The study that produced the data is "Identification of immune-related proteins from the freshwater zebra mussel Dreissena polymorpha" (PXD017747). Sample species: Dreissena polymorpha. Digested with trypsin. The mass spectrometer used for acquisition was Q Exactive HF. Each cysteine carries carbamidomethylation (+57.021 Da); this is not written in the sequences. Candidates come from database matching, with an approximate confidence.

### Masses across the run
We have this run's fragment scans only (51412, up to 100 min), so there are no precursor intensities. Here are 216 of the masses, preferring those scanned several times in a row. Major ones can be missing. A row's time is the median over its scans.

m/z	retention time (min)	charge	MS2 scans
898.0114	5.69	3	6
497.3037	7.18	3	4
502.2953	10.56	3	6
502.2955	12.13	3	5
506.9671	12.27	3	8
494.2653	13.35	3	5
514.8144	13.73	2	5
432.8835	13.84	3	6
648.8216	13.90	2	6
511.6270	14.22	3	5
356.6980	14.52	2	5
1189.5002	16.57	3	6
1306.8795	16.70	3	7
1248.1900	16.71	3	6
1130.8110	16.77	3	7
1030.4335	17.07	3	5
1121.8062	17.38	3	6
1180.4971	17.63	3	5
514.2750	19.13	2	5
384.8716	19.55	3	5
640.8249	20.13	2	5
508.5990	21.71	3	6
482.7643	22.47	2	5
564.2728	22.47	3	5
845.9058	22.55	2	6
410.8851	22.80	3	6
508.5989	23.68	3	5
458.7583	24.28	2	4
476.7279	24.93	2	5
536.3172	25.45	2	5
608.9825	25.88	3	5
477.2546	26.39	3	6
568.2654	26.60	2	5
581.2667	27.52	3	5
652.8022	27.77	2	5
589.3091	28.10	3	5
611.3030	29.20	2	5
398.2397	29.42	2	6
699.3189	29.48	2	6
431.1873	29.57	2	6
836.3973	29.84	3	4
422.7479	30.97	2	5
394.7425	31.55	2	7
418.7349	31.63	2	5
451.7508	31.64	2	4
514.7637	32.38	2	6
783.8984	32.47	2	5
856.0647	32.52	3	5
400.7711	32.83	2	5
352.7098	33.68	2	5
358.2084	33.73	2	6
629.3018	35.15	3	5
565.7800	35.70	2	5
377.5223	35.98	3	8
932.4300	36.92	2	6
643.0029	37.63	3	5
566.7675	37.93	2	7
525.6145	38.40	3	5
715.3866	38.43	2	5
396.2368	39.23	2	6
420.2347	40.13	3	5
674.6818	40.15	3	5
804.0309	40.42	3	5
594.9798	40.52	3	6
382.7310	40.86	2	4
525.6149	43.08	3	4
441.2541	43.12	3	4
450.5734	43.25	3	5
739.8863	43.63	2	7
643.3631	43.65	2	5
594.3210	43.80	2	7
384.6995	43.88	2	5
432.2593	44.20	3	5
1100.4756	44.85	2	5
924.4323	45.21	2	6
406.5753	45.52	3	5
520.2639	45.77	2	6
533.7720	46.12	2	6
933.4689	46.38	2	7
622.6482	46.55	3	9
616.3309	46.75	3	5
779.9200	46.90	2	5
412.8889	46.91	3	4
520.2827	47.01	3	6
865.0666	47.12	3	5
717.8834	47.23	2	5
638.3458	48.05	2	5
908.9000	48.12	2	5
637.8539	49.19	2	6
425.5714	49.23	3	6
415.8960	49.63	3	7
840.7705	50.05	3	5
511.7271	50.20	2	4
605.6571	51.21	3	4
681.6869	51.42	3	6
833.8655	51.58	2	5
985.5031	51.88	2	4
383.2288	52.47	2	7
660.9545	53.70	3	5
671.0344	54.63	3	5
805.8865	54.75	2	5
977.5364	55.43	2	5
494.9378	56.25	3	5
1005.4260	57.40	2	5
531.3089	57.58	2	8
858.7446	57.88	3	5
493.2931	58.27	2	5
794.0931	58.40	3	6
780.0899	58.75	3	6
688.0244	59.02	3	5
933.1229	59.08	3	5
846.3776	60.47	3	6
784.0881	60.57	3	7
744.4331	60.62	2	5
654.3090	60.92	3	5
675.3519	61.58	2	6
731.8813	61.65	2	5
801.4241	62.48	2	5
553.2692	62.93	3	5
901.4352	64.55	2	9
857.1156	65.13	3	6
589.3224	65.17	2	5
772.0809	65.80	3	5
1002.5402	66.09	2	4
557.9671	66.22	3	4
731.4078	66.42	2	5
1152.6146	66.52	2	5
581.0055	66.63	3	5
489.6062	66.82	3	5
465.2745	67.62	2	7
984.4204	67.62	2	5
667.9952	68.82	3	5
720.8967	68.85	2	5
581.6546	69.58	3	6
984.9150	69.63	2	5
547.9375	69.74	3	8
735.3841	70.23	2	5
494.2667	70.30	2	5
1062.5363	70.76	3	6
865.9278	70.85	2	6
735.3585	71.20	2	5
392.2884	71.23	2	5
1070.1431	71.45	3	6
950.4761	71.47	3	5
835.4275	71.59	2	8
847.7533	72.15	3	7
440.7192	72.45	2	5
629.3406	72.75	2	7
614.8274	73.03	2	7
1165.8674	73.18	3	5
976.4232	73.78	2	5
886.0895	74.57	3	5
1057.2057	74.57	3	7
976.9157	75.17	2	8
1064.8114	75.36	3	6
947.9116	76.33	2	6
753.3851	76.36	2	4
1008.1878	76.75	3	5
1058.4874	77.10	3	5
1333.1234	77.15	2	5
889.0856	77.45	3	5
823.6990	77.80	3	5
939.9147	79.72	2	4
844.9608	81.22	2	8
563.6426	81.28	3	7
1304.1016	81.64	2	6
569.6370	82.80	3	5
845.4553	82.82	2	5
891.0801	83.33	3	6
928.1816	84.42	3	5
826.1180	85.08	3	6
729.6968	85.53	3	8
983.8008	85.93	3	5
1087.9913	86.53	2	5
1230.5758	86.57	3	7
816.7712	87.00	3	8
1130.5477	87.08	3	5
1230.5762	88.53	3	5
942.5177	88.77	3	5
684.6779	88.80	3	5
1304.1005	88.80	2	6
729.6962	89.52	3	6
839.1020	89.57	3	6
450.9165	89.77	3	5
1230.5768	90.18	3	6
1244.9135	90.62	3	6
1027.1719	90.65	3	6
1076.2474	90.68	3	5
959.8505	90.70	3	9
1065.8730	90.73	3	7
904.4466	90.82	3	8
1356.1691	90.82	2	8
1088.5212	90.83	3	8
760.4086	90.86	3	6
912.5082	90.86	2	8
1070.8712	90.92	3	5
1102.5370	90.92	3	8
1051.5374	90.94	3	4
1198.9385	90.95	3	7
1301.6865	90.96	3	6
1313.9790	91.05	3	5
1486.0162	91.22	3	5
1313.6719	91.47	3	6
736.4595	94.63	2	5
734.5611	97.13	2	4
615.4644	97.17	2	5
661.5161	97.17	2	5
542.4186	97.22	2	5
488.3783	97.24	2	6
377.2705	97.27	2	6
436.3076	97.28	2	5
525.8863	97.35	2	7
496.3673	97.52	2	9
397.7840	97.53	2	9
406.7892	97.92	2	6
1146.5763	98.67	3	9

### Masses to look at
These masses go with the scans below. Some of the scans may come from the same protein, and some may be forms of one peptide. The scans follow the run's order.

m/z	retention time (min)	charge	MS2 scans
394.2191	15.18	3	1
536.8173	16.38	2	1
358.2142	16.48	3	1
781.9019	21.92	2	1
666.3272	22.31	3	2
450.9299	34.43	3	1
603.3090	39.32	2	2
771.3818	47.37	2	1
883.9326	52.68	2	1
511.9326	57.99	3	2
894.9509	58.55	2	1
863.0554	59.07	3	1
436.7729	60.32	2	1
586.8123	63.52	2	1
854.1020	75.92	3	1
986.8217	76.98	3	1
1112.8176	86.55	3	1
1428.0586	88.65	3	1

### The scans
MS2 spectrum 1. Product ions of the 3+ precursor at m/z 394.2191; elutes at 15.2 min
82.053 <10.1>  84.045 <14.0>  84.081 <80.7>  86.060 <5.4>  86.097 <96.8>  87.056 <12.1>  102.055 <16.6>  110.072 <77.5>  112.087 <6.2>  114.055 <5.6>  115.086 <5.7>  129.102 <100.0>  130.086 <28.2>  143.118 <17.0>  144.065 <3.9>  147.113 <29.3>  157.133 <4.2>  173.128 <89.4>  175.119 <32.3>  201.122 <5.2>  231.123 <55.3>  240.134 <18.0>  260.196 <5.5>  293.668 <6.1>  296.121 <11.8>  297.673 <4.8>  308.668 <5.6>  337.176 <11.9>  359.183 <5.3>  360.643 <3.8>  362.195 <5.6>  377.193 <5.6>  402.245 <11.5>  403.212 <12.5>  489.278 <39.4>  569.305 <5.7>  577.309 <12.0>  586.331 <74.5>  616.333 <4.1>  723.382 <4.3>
Sequence: SLEKHPSLNR
P(correct): 0.99
Competing matches: none
Ion assignments:
82.053 <10.1>[unknown]  84.045 <14.0>[imm E-18]  84.081 <80.7>[imm K-17]  86.060 <5.4>[unknown]  86.097 <96.8>[imm L/I]  87.056 <12.1>[imm N]  102.055 <16.6>[imm E]  110.072 <77.5>[imm H]  112.087 <6.2>[imm R-17]  114.055 <5.6>[unknown]  115.086 <5.7>[unknown]  129.102 <100.0>[unknown]  130.086 <28.2>[unknown]  143.118 <17.0>[unknown]  144.065 <3.9>[unknown]  147.113 <29.3>[unknown]  157.133 <4.2>[unknown]  173.128 <89.4>[a2]  175.119 <32.3>[y1]  201.122 <5.2>[b2]  231.123 <55.3>[unknown]  240.134 <18.0>[unknown]  260.196 <5.5>[unknown]  293.668 <6.1>[y5(2+)]  296.121 <11.8>[unknown]  297.673 <4.8>[unknown]  308.668 <5.6>[unknown]  337.176 <11.9>[unknown]  359.183 <5.3>[unknown]  360.643 <3.8>[unknown]  362.195 <5.6>[y6(2+)]  377.193 <5.6>[unknown]  402.245 <11.5>[y3]  403.212 <12.5>[unknown]  489.278 <39.4>[y4]  569.305 <5.7>[y5-17]  577.309 <12.0>[b5-18]  586.331 <74.5>[y5]  616.333 <4.1>[unknown]  723.382 <4.3>[y6]

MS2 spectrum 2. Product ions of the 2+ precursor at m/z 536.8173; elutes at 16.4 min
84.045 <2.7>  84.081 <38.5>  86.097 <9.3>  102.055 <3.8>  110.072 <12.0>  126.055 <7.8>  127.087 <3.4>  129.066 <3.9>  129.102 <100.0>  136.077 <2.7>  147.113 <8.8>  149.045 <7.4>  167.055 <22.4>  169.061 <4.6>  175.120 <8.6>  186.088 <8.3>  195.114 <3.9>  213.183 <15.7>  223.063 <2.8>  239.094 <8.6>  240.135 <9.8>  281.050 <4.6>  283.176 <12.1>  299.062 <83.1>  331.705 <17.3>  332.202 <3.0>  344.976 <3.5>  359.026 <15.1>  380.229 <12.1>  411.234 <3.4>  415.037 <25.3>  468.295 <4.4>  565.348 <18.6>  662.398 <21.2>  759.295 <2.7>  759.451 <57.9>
Sequence: GQKPPPPPVR
P(correct): 0.99
Competing matches: none
Ion assignments:
84.045 <2.7>[imm Q-17]  84.081 <38.5>[imm K-17]  86.097 <9.3>[unknown]  102.055 <3.8>[unknown]  110.072 <12.0>[unknown]  126.055 <7.8>[unknown]  127.087 <3.4>[unknown]  129.066 <3.9>[unknown]  129.102 <100.0>[unknown]  136.077 <2.7>[unknown]  147.113 <8.8>[unknown]  149.045 <7.4>[unknown]  167.055 <22.4>[unknown]  169.061 <4.6>[b2-17]  175.120 <8.6>[y1]  186.088 <8.3>[b2]  195.114 <3.9>[unknown]  213.183 <15.7>[unknown]  223.063 <2.8>[unknown]  239.094 <8.6>[unknown]  240.135 <9.8>[unknown]  281.050 <4.6>[unknown]  283.176 <12.1>[y5(2+)]  299.062 <83.1>[unknown]  331.705 <17.3>[y6(2+)]  332.202 <3.0>[unknown]  344.976 <3.5>[unknown]  359.026 <15.1>[unknown]  380.229 <12.1>[y7(2+)]  411.234 <3.4>[b4]  415.037 <25.3>[unknown]  468.295 <4.4>[y4]  565.348 <18.6>[y5]  662.398 <21.2>[y6]  759.295 <2.7>[unknown]  759.451 <57.9>[y7]

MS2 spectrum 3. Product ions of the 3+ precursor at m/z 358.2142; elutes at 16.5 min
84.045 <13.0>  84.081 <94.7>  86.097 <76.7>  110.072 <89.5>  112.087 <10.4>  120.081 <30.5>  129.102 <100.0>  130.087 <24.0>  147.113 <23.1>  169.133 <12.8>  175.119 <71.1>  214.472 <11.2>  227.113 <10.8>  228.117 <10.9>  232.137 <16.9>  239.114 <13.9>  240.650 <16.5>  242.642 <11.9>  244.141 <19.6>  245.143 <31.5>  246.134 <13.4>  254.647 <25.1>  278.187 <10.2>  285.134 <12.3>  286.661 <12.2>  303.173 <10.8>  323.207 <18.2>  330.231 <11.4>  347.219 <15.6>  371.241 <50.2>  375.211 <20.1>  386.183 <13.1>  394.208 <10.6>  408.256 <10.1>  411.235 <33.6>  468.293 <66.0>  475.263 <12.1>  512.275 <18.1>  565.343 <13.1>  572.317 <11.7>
Same neutral mass as scan 2, at another charge and at about the same time. Shared peaks include scan 2's b4, y1, y4 and y5.
Sequence: GQKPPPPPVR
P(correct): 0.99
Competing matches: none
Ion assignments:
84.045 <13.0>[imm Q-17]  84.081 <94.7>[imm K-17]  86.097 <76.7>[unknown]  110.072 <89.5>[unknown]  112.087 <10.4>[imm R-17]  120.081 <30.5>[unknown]  129.102 <100.0>[unknown]  130.087 <24.0>[unknown]  147.113 <23.1>[unknown]  169.133 <12.8>[unknown]  175.119 <71.1>[y1]  214.472 <11.2>[unknown]  227.113 <10.8>[unknown]  228.117 <10.9>[unknown]  232.137 <16.9>[unknown]  239.114 <13.9>[unknown]  240.650 <16.5>[unknown]  242.642 <11.9>[unknown]  244.141 <19.6>[unknown]  245.143 <31.5>[unknown]  246.134 <13.4>[b5-17(2+)]  254.647 <25.1>[b5(2+)]  278.187 <10.2>[unknown]  285.134 <12.3>[unknown]  286.661 <12.2>[unknown]  303.173 <10.8>[b6(2+)]  323.207 <18.2>[int KPP]  330.231 <11.4>[unknown]  347.219 <15.6>[unknown]  371.241 <50.2>[y3]  375.211 <20.1>[unknown]  386.183 <13.1>[unknown]  394.208 <10.6>[b4-17]  408.256 <10.1>[unknown]  411.235 <33.6>[b4]  468.293 <66.0>[y4]  475.263 <12.1>[unknown]  512.275 <18.1>[unknown]  565.343 <13.1>[y5]  572.317 <11.7>[unknown]

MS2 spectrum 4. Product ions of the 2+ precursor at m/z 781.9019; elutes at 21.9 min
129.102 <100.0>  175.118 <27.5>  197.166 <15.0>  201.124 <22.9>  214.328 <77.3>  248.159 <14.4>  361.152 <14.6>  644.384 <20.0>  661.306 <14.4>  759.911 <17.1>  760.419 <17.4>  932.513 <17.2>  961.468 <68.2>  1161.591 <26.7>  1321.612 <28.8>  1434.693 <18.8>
Sequence: KICSLSDDNKNLR
P(correct): 0.99
Competing matches: none
Ion assignments:
129.102 <100.0>[unknown]  175.118 <27.5>[y1]  197.166 <15.0>[unknown]  201.124 <22.9>[int SL]  214.328 <77.3>[unknown]  248.159 <14.4>[unknown]  361.152 <14.6>[int ICS]  644.384 <20.0>[y5]  661.306 <14.4>[y11(2+)]  759.911 <17.1>[unknown]  760.419 <17.4>[unknown]  932.513 <17.2>[unknown]  961.468 <68.2>[y8]  1161.591 <26.7>[y10]  1321.612 <28.8>[y11]  1434.693 <18.8>[y12]

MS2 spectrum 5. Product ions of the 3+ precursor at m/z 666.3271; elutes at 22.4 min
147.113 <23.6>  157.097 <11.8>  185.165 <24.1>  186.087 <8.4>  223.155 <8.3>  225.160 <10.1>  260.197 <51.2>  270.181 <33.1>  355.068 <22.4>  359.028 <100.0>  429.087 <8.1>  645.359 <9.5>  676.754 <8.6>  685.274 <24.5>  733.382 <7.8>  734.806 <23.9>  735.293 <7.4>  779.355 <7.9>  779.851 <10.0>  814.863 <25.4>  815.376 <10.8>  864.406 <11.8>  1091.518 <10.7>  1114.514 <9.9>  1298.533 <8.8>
Sequence: GVIVANNTNHEDRDSDIK
P(correct): 0.90
Competing matches: none
Ion assignments:
147.113 <23.6>[y1]  157.097 <11.8>[b2]  185.165 <24.1>[unknown]  186.087 <8.4>[unknown]  223.155 <8.3>[unknown]  225.160 <10.1>[unknown]  260.197 <51.2>[y2]  270.181 <33.1>[b3]  355.068 <22.4>[unknown]  359.028 <100.0>[unknown]  429.087 <8.1>[unknown]  645.359 <9.5>[unknown]  676.754 <8.6>[unknown]  685.274 <24.5>[unknown]  733.382 <7.8>[y6]  734.806 <23.9>[unknown]  735.293 <7.4>[unknown]  779.355 <7.9>[y13(2+)]  779.851 <10.0>[y13(2+)+i]  814.863 <25.4>[y14(2+)]  815.376 <10.8>[unknown]  864.406 <11.8>[y15(2+)]  1091.518 <10.7>[unknown]  1114.514 <9.9>[y9]  1298.533 <8.8>[unknown]

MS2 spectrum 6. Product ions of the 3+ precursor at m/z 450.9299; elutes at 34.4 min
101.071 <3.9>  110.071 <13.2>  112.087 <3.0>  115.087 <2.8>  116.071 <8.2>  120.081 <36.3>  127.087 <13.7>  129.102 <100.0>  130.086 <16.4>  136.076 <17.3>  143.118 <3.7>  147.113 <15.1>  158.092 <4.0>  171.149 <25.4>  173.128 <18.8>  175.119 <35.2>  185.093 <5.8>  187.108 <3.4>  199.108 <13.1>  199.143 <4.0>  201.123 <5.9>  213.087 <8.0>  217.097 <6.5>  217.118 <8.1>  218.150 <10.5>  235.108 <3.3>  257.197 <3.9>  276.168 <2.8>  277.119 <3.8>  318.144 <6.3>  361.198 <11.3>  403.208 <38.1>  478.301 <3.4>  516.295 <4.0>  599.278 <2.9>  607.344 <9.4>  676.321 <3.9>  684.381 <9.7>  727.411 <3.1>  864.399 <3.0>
Sequence: KKPDFKEFLAK
P(correct): 0.70
Competing matches: none
Ion assignments:
101.071 <3.9>[unknown]  110.071 <13.2>[unknown]  112.087 <3.0>[unknown]  115.087 <2.8>[unknown]  116.071 <8.2>[unknown]  120.081 <36.3>[imm F]  127.087 <13.7>[unknown]  129.102 <100.0>[b2(2+)]  130.086 <16.4>[y1-17]  136.076 <17.3>[unknown]  143.118 <3.7>[unknown]  147.113 <15.1>[y1]  158.092 <4.0>[unknown]  171.149 <25.4>[unknown]  173.128 <18.8>[unknown]  175.119 <35.2>[unknown]  185.093 <5.8>[int PD-28]  187.108 <3.4>[unknown]  199.108 <13.1>[unknown]  199.143 <4.0>[unknown]  201.123 <5.9>[y2-17]  213.087 <8.0>[int PD]  217.097 <6.5>[unknown]  217.118 <8.1>[unknown]  218.150 <10.5>[y2]  235.108 <3.3>[unknown]  257.197 <3.9>[b2]  276.168 <2.8>[unknown]  277.119 <3.8>[int EF]  318.144 <6.3>[unknown]  361.198 <11.3>[unknown]  403.208 <38.1>[unknown]  478.301 <3.4>[y4]  516.295 <4.0>[unknown]  599.278 <2.9>[unknown]  607.344 <9.4>[y5]  676.321 <3.9>[unknown]  684.381 <9.7>[unknown]  727.411 <3.1>[b6-17]  864.399 <3.0>[unknown]

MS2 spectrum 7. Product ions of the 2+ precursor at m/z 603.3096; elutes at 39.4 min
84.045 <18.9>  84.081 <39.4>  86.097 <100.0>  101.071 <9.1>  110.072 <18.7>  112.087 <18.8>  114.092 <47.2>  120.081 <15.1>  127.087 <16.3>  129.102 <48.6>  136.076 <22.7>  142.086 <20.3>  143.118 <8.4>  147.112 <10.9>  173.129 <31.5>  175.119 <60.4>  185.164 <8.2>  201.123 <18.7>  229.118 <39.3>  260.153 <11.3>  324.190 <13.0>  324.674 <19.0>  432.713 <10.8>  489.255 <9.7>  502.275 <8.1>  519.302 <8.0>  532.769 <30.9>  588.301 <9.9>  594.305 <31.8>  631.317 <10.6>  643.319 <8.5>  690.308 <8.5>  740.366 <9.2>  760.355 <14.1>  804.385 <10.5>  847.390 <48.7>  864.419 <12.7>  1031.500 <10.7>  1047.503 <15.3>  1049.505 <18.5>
Sequence: [Acetyl]-VSLSEETSRR
P(correct): 0.99
Competing matches: none
Ion assignments:
84.045 <18.9>[imm E-18]  84.081 <39.4>[unknown]  86.097 <100.0>[imm L/I]  101.071 <9.1>[unknown]  110.072 <18.7>[unknown]  112.087 <18.8>[imm R-17]  114.092 <47.2>[a1]  120.081 <15.1>[unknown]  127.087 <16.3>[unknown]  129.102 <48.6>[unknown]  136.076 <22.7>[unknown]  142.086 <20.3>[b1]  143.118 <8.4>[unknown]  147.112 <10.9>[unknown]  173.129 <31.5>[unknown]  175.119 <60.4>[y1]  185.164 <8.2>[unknown]  201.123 <18.7>[a2]  229.118 <39.3>[b2]  260.153 <11.3>[unknown]  324.190 <13.0>[b3-18]  324.674 <19.0>[y5(2+)]  432.713 <10.8>[y7(2+)]  489.255 <9.7>[y8(2+)]  502.275 <8.1>[y4-17]  519.302 <8.0>[y4]  532.769 <30.9>[y9(2+)]  588.301 <9.9>[unknown]  594.305 <31.8>[p-18(2+)]  631.317 <10.6>[y5-17]  643.319 <8.5>[unknown]  690.308 <8.5>[unknown]  740.366 <9.2>[unknown]  760.355 <14.1>[y6-17]  804.385 <10.5>[unknown]  847.390 <48.7>[y7-17]  864.419 <12.7>[y7]  1031.500 <10.7>[b9]  1047.503 <15.3>[y9-17]  1049.505 <18.5>[unknown]

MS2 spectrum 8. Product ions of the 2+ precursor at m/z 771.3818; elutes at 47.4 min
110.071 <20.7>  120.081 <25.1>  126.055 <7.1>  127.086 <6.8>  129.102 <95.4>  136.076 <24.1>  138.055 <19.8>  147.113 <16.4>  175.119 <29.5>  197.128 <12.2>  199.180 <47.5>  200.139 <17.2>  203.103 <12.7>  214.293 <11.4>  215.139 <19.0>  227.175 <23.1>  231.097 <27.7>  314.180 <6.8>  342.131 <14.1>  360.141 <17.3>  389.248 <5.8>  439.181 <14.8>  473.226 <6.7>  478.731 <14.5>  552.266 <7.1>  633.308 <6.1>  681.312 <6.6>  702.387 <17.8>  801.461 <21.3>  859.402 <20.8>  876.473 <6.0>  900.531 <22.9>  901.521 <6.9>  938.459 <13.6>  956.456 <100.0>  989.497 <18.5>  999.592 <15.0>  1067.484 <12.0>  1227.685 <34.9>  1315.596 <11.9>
Sequence: LITEEPPEDIEEK
P(correct): 0.90
Competing matches: none
Ion assignments:
110.071 <20.7>[unknown]  120.081 <25.1>[unknown]  126.055 <7.1>[unknown]  127.086 <6.8>[unknown]  129.102 <95.4>[y1-18]  136.076 <24.1>[unknown]  138.055 <19.8>[unknown]  147.113 <16.4>[y1]  175.119 <29.5>[unknown]  197.128 <12.2>[unknown]  199.180 <47.5>[a2]  200.139 <17.2>[unknown]  203.103 <12.7>[unknown]  214.293 <11.4>[unknown]  215.139 <19.0>[unknown]  227.175 <23.1>[b2]  231.097 <27.7>[unknown]  314.180 <6.8>[unknown]  342.131 <14.1>[int PED]  360.141 <17.3>[int TEE]  389.248 <5.8>[unknown]  439.181 <14.8>[int PPED]  473.226 <6.7>[int ITEE]  478.731 <14.5>[y8(2+)]  552.266 <7.1>[int PPEDI]  633.308 <6.1>[y5]  681.312 <6.6>[int PPEDIE]  702.387 <17.8>[unknown]  801.461 <21.3>[unknown]  859.402 <20.8>[y7]  876.473 <6.0>[unknown]  900.531 <22.9>[unknown]  901.521 <6.9>[unknown]  938.459 <13.6>[unknown]  956.456 <100.0>[y8]  989.497 <18.5>[unknown]  999.592 <15.0>[unknown]  1067.484 <12.0>[y9-18]  1227.685 <34.9>[unknown]  1315.596 <11.9>[y11]

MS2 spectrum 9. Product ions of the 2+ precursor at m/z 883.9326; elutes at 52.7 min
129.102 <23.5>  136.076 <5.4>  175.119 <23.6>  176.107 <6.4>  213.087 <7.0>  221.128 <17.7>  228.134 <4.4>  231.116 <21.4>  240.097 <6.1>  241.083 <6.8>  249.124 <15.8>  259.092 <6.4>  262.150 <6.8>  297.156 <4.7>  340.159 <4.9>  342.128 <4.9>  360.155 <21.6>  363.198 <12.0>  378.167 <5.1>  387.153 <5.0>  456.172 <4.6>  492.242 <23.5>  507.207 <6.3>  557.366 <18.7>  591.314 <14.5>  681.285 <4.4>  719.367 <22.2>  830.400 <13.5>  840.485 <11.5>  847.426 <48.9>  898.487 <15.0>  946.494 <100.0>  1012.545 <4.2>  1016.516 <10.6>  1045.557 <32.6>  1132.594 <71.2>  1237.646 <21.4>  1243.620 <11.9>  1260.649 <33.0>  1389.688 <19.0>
Sequence: FTEEQSVVQQVETSR
P(correct): 0.99
Competing matches: none
Ion assignments:
129.102 <23.5>[unknown]  136.076 <5.4>[unknown]  175.119 <23.6>[y1]  176.107 <6.4>[unknown]  213.087 <7.0>[unknown]  221.128 <17.7>[a2]  228.134 <4.4>[int VQ]  231.116 <21.4>[b2-18]  240.097 <6.1>[unknown]  241.083 <6.8>[int EE-18]  249.124 <15.8>[b2]  259.092 <6.4>[int EE]  262.150 <6.8>[y2]  297.156 <4.7>[unknown]  340.159 <4.9>[unknown]  342.128 <4.9>[unknown]  360.155 <21.6>[b3-18]  363.198 <12.0>[y3]  378.167 <5.1>[b3]  387.153 <5.0>[int EEQ]  456.172 <4.6>[unknown]  492.242 <23.5>[y4]  507.207 <6.3>[b4]  557.366 <18.7>[unknown]  591.314 <14.5>[y5]  681.285 <4.4>[unknown]  719.367 <22.2>[y6]  830.400 <13.5>[y7-17]  840.485 <11.5>[unknown]  847.426 <48.9>[y7]  898.487 <15.0>[unknown]  946.494 <100.0>[y8]  1012.545 <4.2>[unknown]  1016.516 <10.6>[unknown]  1045.557 <32.6>[y9]  1132.594 <71.2>[y10]  1237.646 <21.4>[unknown]  1243.620 <11.9>[y11-17]  1260.649 <33.0>[y11]  1389.688 <19.0>[y12]

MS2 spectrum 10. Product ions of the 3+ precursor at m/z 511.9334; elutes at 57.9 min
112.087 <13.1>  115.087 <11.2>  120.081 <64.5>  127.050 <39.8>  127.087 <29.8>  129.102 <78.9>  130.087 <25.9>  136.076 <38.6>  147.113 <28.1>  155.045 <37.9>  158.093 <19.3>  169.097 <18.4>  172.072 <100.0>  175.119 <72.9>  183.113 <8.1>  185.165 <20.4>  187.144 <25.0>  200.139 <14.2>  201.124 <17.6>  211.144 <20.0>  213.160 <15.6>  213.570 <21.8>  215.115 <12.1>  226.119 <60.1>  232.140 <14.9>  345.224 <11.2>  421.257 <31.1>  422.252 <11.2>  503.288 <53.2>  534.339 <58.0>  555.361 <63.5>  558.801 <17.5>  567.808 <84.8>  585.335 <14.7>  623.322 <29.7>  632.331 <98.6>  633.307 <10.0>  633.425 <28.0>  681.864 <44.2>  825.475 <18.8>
Sequence: GNVEEYMRPIIGR
P(correct): 0.99
Competing matches: none
Ion assignments:
112.087 <13.1>[imm R-17]  115.087 <11.2>[unknown]  120.081 <64.5>[unknown]  127.050 <39.8>[unknown]  127.087 <29.8>[unknown]  129.102 <78.9>[unknown]  130.087 <25.9>[unknown]  136.076 <38.6>[imm Y]  147.113 <28.1>[unknown]  155.045 <37.9>[b2-17]  158.093 <19.3>[y1-17]  169.097 <18.4>[unknown]  172.072 <100.0>[b2]  175.119 <72.9>[y1]  183.113 <8.1>[unknown]  185.165 <20.4>[unknown]  187.144 <25.0>[unknown]  200.139 <14.2>[unknown]  201.124 <17.6>[unknown]  211.144 <20.0>[int PI]  213.160 <15.6>[unknown]  213.570 <21.8>[unknown]  215.115 <12.1>[y2-17]  226.119 <60.1>[unknown]  232.140 <14.9>[y2]  345.224 <11.2>[y3]  421.257 <31.1>[unknown]  422.252 <11.2>[unknown]  503.288 <53.2>[y8(2+)]  534.339 <58.0>[unknown]  555.361 <63.5>[y5]  558.801 <17.5>[y9-18(2+)]  567.808 <84.8>[y9(2+)]  585.335 <14.7>[unknown]  623.322 <29.7>[y10-18(2+)]  632.331 <98.6>[y10(2+)]  633.307 <10.0>[unknown]  633.425 <28.0>[unknown]  681.864 <44.2>[y11(2+)]  825.475 <18.8>[y7-17]

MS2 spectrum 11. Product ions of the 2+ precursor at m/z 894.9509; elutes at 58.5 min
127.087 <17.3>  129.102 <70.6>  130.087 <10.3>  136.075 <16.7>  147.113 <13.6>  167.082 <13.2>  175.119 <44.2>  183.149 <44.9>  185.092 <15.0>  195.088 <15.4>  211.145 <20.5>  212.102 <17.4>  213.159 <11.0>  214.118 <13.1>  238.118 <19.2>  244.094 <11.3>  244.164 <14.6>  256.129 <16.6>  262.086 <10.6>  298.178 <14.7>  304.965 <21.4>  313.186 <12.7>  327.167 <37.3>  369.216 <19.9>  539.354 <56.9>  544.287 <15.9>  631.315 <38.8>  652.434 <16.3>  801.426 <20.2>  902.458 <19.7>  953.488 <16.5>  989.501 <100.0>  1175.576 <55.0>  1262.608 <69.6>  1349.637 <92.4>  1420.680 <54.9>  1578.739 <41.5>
Sequence: LPSAASSWSTGLSGPAGSR
P(correct): 0.99
Competing matches: none
Ion assignments:
127.087 <17.3>[unknown]  129.102 <70.6>[unknown]  130.087 <10.3>[unknown]  136.075 <16.7>[unknown]  147.113 <13.6>[unknown]  167.082 <13.2>[int PS-18]  175.119 <44.2>[y1]  183.149 <44.9>[a2]  185.092 <15.0>[int PS]  195.088 <15.4>[unknown]  211.145 <20.5>[b2]  212.102 <17.4>[unknown]  213.159 <11.0>[unknown]  214.118 <13.1>[unknown]  238.118 <19.2>[int PSA-18]  244.094 <11.3>[unknown]  244.164 <14.6>[unknown]  256.129 <16.6>[int PSA]  262.086 <10.6>[unknown]  298.178 <14.7>[b3]  304.965 <21.4>[unknown]  313.186 <12.7>[unknown]  327.167 <37.3>[int PSAA]  369.216 <19.9>[b4]  539.354 <56.9>[unknown]  544.287 <15.9>[y6]  631.315 <38.8>[y7]  652.434 <16.3>[unknown]  801.426 <20.2>[y9]  902.458 <19.7>[y10]  953.488 <16.5>[unknown]  989.501 <100.0>[y11]  1175.576 <55.0>[y12]  1262.608 <69.6>[y13]  1349.637 <92.4>[y14]  1420.680 <54.9>[y15]  1578.739 <41.5>[y17]

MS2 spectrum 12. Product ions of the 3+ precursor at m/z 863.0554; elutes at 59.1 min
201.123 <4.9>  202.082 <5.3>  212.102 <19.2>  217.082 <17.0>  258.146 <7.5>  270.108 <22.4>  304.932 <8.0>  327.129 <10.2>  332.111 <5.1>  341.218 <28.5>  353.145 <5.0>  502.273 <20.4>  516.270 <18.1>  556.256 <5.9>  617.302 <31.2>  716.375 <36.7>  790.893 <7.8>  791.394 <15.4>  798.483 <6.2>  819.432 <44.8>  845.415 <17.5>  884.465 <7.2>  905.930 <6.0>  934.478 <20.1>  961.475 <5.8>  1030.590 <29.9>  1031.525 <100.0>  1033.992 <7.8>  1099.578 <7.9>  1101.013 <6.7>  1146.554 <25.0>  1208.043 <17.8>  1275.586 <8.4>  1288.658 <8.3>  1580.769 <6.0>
Sequence: GPGDTSNFDDYEEEPLRISSTEK with an M+1 precursor
P(correct): 0.90
Competing matches: none
Ion assignments:
201.123 <4.9>[unknown]  202.082 <5.3>[unknown]  212.102 <19.2>[b3]  217.082 <17.0>[unknown]  258.146 <7.5>[y2-18]  270.108 <22.4>[unknown]  304.932 <8.0>[unknown]  327.129 <10.2>[b4]  332.111 <5.1>[unknown]  341.218 <28.5>[unknown]  353.145 <5.0>[unknown]  502.273 <20.4>[unknown]  516.270 <18.1>[unknown]  556.256 <5.9>[unknown]  617.302 <31.2>[unknown]  716.375 <36.7>[unknown]  790.893 <7.8>[y13(2+)]  791.394 <15.4>[y13(2+)+i]  798.483 <6.2>[unknown]  819.432 <44.8>[unknown]  845.415 <17.5>[unknown]  884.465 <7.2>[unknown]  905.930 <6.0>[y15(2+)]  934.478 <20.1>[unknown]  961.475 <5.8>[unknown]  1030.590 <29.9>[y9]  1031.525 <100.0>[unknown]  1033.992 <7.8>[unknown]  1099.578 <7.9>[unknown]  1101.013 <6.7>[unknown]  1146.554 <25.0>[unknown]  1208.043 <17.8>[y21-17(2+)]  1275.586 <8.4>[unknown]  1288.658 <8.3>[y11]  1580.769 <6.0>[y13]

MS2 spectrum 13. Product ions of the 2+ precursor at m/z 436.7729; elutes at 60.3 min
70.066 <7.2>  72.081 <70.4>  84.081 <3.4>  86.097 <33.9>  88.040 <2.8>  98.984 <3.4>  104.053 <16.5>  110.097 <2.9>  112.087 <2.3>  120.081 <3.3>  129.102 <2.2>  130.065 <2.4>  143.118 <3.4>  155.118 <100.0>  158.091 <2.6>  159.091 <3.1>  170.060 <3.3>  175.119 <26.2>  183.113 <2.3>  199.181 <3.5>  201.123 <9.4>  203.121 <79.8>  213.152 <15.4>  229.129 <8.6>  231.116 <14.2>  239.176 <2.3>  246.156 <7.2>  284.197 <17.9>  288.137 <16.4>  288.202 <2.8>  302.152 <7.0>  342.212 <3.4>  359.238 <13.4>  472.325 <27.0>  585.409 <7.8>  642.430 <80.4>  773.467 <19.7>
Sequence: VMGLLIAR
P(correct): 0.99
Competing matches: none
Ion assignments:
70.066 <7.2>[unknown]  72.081 <70.4>[imm V]  84.081 <3.4>[unknown]  86.097 <33.9>[imm L/I]  88.040 <2.8>[unknown]  98.984 <3.4>[unknown]  104.053 <16.5>[imm M]  110.097 <2.9>[unknown]  112.087 <2.3>[imm R-17]  120.081 <3.3>[unknown]  129.102 <2.2>[unknown]  130.065 <2.4>[unknown]  143.118 <3.4>[unknown]  155.118 <100.0>[unknown]  158.091 <2.6>[y1-17]  159.091 <3.1>[unknown]  170.060 <3.3>[unknown]  175.119 <26.2>[y1]  183.113 <2.3>[unknown]  199.181 <3.5>[unknown]  201.123 <9.4>[unknown]  203.121 <79.8>[a2]  213.152 <15.4>[unknown]  229.129 <8.6>[y2-17]  231.116 <14.2>[b2]  239.176 <2.3>[unknown]  246.156 <7.2>[y2]  284.197 <17.9>[int GLL]  288.137 <16.4>[b3]  288.202 <2.8>[unknown]  302.152 <7.0>[int MGL]  342.212 <3.4>[y3-17]  359.238 <13.4>[y3]  472.325 <27.0>[y4]  585.409 <7.8>[y5]  642.430 <80.4>[y6]  773.467 <19.7>[y7]

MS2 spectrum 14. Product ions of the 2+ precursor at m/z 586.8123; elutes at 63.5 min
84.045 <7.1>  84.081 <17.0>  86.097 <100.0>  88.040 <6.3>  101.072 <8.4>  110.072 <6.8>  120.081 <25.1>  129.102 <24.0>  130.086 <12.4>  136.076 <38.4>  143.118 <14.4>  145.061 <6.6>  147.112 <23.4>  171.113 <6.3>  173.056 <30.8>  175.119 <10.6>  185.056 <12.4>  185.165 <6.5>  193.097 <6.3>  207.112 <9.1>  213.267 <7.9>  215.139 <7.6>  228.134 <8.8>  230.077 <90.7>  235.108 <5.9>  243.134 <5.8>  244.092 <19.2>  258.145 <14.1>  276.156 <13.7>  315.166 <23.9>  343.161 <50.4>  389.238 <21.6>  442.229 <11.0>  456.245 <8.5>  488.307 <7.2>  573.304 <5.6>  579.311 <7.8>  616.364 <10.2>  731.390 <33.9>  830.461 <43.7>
Sequence: DGGLVDQVLEK
P(correct): 0.99
Competing matches: none
Ion assignments:
84.045 <7.1>[imm E-18]  84.081 <17.0>[imm K-17]  86.097 <100.0>[imm L/I]  88.040 <6.3>[a1]  101.072 <8.4>[imm Q]  110.072 <6.8>[unknown]  120.081 <25.1>[unknown]  129.102 <24.0>[y1-18]  130.086 <12.4>[y1-17]  136.076 <38.4>[unknown]  143.118 <14.4>[int GL-28]  145.061 <6.6>[a2]  147.112 <23.4>[y1]  171.113 <6.3>[int GL]  173.056 <30.8>[b2]  175.119 <10.6>[unknown]  185.056 <12.4>[unknown]  185.165 <6.5>[unknown]  193.097 <6.3>[unknown]  207.112 <9.1>[unknown]  213.267 <7.9>[unknown]  215.139 <7.6>[int LE-28]  228.134 <8.8>[int QV]  230.077 <90.7>[b3]  235.108 <5.9>[unknown]  243.134 <5.8>[int LE]  244.092 <19.2>[int DQ]  258.145 <14.1>[y2-18]  276.156 <13.7>[y2]  315.166 <23.9>[a4]  343.161 <50.4>[b4]  389.238 <21.6>[y3]  442.229 <11.0>[b5]  456.245 <8.5>[int LVDQ]  488.307 <7.2>[y4]  573.304 <5.6>[unknown]  579.311 <7.8>[unknown]  616.364 <10.2>[y5]  731.390 <33.9>[y6]  830.461 <43.7>[y7]

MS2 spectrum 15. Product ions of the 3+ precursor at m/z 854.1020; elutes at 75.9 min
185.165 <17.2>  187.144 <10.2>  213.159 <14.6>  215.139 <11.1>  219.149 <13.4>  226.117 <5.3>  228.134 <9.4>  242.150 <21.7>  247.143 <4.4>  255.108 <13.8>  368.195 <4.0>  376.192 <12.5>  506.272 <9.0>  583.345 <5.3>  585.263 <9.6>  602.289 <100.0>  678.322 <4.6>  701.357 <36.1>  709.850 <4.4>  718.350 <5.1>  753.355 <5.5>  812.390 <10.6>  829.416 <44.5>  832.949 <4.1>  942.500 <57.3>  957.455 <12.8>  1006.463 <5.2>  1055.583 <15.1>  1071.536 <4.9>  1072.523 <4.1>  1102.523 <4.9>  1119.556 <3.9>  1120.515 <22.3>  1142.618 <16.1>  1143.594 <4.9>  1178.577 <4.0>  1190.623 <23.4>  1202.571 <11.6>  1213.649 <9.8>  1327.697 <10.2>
Sequence: VILQEGDSDYINASIIQVPESNR
P(correct): 0.99
Competing matches: none
Ion assignments:
185.165 <17.2>[a2]  187.144 <10.2>[unknown]  213.159 <14.6>[b2]  215.139 <11.1>[unknown]  219.149 <13.4>[unknown]  226.117 <5.3>[unknown]  228.134 <9.4>[int IN]  242.150 <21.7>[int LQ]  247.143 <4.4>[unknown]  255.108 <13.8>[unknown]  368.195 <4.0>[unknown]  376.192 <12.5>[y3]  506.272 <9.0>[unknown]  583.345 <5.3>[b5]  585.263 <9.6>[y5-17]  602.289 <100.0>[y5]  678.322 <4.6>[unknown]  701.357 <36.1>[y6]  709.850 <4.4>[unknown]  718.350 <5.1>[unknown]  753.355 <5.5>[unknown]  812.390 <10.6>[y7-17]  829.416 <44.5>[y7]  832.949 <4.1>[unknown]  942.500 <57.3>[y8]  957.455 <12.8>[b9]  1006.463 <5.2>[unknown]  1055.583 <15.1>[y9]  1071.536 <4.9>[unknown]  1072.523 <4.1>[unknown]  1102.523 <4.9>[unknown]  1119.556 <3.9>[unknown]  1120.515 <22.3>[b10]  1142.618 <16.1>[y10]  1143.594 <4.9>[unknown]  1178.577 <4.0>[unknown]  1190.623 <23.4>[unknown]  1202.571 <11.6>[unknown]  1213.649 <9.8>[y11]  1327.697 <10.2>[y12]

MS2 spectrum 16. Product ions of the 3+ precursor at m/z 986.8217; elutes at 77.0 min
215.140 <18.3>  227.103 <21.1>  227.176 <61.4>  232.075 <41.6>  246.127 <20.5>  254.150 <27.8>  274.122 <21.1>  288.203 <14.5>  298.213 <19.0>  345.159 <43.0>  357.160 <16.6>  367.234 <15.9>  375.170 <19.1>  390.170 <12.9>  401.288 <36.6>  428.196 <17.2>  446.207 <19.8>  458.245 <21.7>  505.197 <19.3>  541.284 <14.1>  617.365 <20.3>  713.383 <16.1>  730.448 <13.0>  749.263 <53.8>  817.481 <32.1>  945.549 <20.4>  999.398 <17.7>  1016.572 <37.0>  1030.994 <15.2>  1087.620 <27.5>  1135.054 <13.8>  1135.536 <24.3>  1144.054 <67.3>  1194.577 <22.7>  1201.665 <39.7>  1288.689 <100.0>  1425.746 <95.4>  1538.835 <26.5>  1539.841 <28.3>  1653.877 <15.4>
Sequence: LIACLTPEYDEDIHSNAAQSLTDIIR
P(correct): 0.99
Competing matches: none
Ion assignments:
215.140 <18.3>[int LT]  227.103 <21.1>[int PE]  227.176 <61.4>[b2]  232.075 <41.6>[int AC]  246.127 <20.5>[int CL-28]  254.150 <27.8>[unknown]  274.122 <21.1>[int CL]  288.203 <14.5>[y2]  298.213 <19.0>[b3]  345.159 <43.0>[int IAC]  357.160 <16.6>[int CLT-18]  367.234 <15.9>[unknown]  375.170 <19.1>[int CLT]  390.170 <12.9>[int PEY]  401.288 <36.6>[y3]  428.196 <17.2>[unknown]  446.207 <19.8>[int ACLT]  458.245 <21.7>[b4]  505.197 <19.3>[int PEYD]  541.284 <14.1>[unknown]  617.365 <20.3>[y5]  713.383 <16.1>[y13(2+)]  730.448 <13.0>[y6]  749.263 <53.8>[int PEYDED]  817.481 <32.1>[y7]  945.549 <20.4>[y8]  999.398 <17.7>[unknown]  1016.572 <37.0>[y9]  1030.994 <15.2>[y18(2+)]  1087.620 <27.5>[y10]  1135.054 <13.8>[y20-18(2+)]  1135.536 <24.3>[y20-17(2+)]  1144.054 <67.3>[y20(2+)]  1194.577 <22.7>[y21(2+)]  1201.665 <39.7>[y11]  1288.689 <100.0>[y12]  1425.746 <95.4>[y13]  1538.835 <26.5>[y14]  1539.841 <28.3>[y14+i]  1653.877 <15.4>[y15]

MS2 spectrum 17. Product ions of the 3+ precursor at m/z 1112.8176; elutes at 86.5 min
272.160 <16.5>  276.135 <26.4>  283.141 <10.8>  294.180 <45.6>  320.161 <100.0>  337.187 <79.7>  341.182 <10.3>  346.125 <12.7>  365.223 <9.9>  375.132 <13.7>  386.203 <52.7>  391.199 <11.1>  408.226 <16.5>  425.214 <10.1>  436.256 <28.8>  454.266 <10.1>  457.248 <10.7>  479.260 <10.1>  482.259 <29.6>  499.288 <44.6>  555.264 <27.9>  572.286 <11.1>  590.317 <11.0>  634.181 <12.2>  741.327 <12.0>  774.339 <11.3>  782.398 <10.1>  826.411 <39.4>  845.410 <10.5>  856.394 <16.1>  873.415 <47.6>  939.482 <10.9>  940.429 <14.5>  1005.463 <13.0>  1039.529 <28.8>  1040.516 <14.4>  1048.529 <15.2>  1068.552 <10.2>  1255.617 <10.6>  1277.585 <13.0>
Sequence: no confident match

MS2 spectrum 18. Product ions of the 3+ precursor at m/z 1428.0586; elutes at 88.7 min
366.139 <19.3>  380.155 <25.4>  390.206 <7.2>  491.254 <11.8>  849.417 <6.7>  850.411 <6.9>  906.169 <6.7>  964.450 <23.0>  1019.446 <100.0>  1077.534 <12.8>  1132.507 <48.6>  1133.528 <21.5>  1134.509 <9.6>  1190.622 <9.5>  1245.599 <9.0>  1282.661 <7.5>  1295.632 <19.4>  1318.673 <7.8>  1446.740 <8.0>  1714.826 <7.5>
Sequence: LGREQIVNQQDNAELLTAVEQEENIQQLLDNMLTSQR with an M+1 precursor
P(correct): 0.50
Competing matches: none
Ion assignments:
366.139 <19.3>[unknown]  380.155 <25.4>[unknown]  390.206 <7.2>[y3]  491.254 <11.8>[y4]  849.417 <6.7>[y7]  850.411 <6.9>[unknown]  906.169 <6.7>[unknown]  964.450 <23.0>[y8]  1019.446 <100.0>[unknown]  1077.534 <12.8>[y9]  1132.507 <48.6>[unknown]  1133.528 <21.5>[unknown]  1134.509 <9.6>[unknown]  1190.622 <9.5>[y10]  1245.599 <9.0>[unknown]  1282.661 <7.5>[unknown]  1295.632 <19.4>[b23-18(2+)]  1318.673 <7.8>[y11]  1446.740 <8.0>[y12]  1714.826 <7.5>[unknown]

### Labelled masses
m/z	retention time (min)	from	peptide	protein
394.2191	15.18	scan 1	SLEKHPSLNR	MIF4G domain-containing protein (A0A9D4L1U4)
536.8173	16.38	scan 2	GQKPPPPPVR	protein-tyrosine-phosphatase (A0A9D4EEL6)
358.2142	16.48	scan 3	GQKPPPPPVR	protein-tyrosine-phosphatase (A0A9D4EEL6)
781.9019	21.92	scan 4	KICSLSDDNKNLR	Transmembrane protein 192 (A0A9D4BMM9)
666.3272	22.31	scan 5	GVIVANNTNHEDRDSDIK	protein-tyrosine-phosphatase (A0A9D4EEL6)
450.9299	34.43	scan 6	KKPDFKEFLAK (uncertain)	cAMP-dependent protein kinase (A0A9D4R011), if the peptide is right
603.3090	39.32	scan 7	[Acetyl]-VSLSEETSRR	Transmembrane protein 192 (A0A9D4BMM9)
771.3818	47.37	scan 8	LITEEPPEDIEEK	Uncharacterized protein (A0A9D4N4K7)
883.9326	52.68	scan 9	FTEEQSVVQQVETSR	DZIP3-like HEPN domain-containing protein (A0A9D4IFE0)
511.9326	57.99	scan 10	GNVEEYMRPIIGR	MIF4G domain-containing protein (A0A9D4L1U4)
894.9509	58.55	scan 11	LPSAASSWSTGLSGPAGSR	DZIP3-like HEPN domain-containing protein (A0A9D4IFE0)
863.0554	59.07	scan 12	GPGDTSNFDDYEEEPLRISSTEK with an M+1 precursor	cAMP-dependent protein kinase (A0A9D4R011)
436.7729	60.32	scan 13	VMGLLIAR	Uncharacterized protein (A0A9D4N4K7)
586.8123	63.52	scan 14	DGGLVDQVLEK	Transmembrane protein 192 (A0A9D4BMM9)
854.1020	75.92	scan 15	VILQEGDSDYINASIIQVPESNR	protein-tyrosine-phosphatase (A0A9D4EEL6)
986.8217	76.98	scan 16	LIACLTPEYDEDIHSNAAQSLTDIIR	Uncharacterized protein (A0A9D4N4K7)
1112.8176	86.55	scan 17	unknown	-
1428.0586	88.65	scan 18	LGREQIVNQQDNAELLTAVEQEENIQQLLDNMLTSQR with an M+1 precursor (uncertain)	Uncharacterized protein (A0A9D4N4K7), if the peptide is right

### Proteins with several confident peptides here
- Scans 1 and 10: 2 peptides of MIF4G domain-containing protein (DPMN_091573, A0A9D4L1U4). These scans cover residues 107-119 and 280-289 of its 310 residues.
- Scans 2, 3, 5 and 15: 3 peptides of protein-tyrosine-phosphatase (DPMN_179761, A0A9D4EEL6). These scans cover residues 65-87, 333-342 and 408-425 of its 528 residues.
- Scans 4, 7 and 14: 3 peptides of Transmembrane protein 192 (DPMN_075585, A0A9D4BMM9). These scans cover residues 2-11, 222-232 and 250-262 of its 266 residues.
- Scans 8, 13 and 16: 3 peptides of Uncharacterized protein (DPMN_013025, A0A9D4N4K7). These scans cover residues 60-72, 127-134 and 195-220 of its 286 residues. Scan 18 may belong here too.
- Scans 9 and 11: 2 peptides of DZIP3-like HEPN domain-containing protein (DPMN_171247, A0A9D4IFE0). These scans cover residues 246-260 and 474-492 of its 876 residues.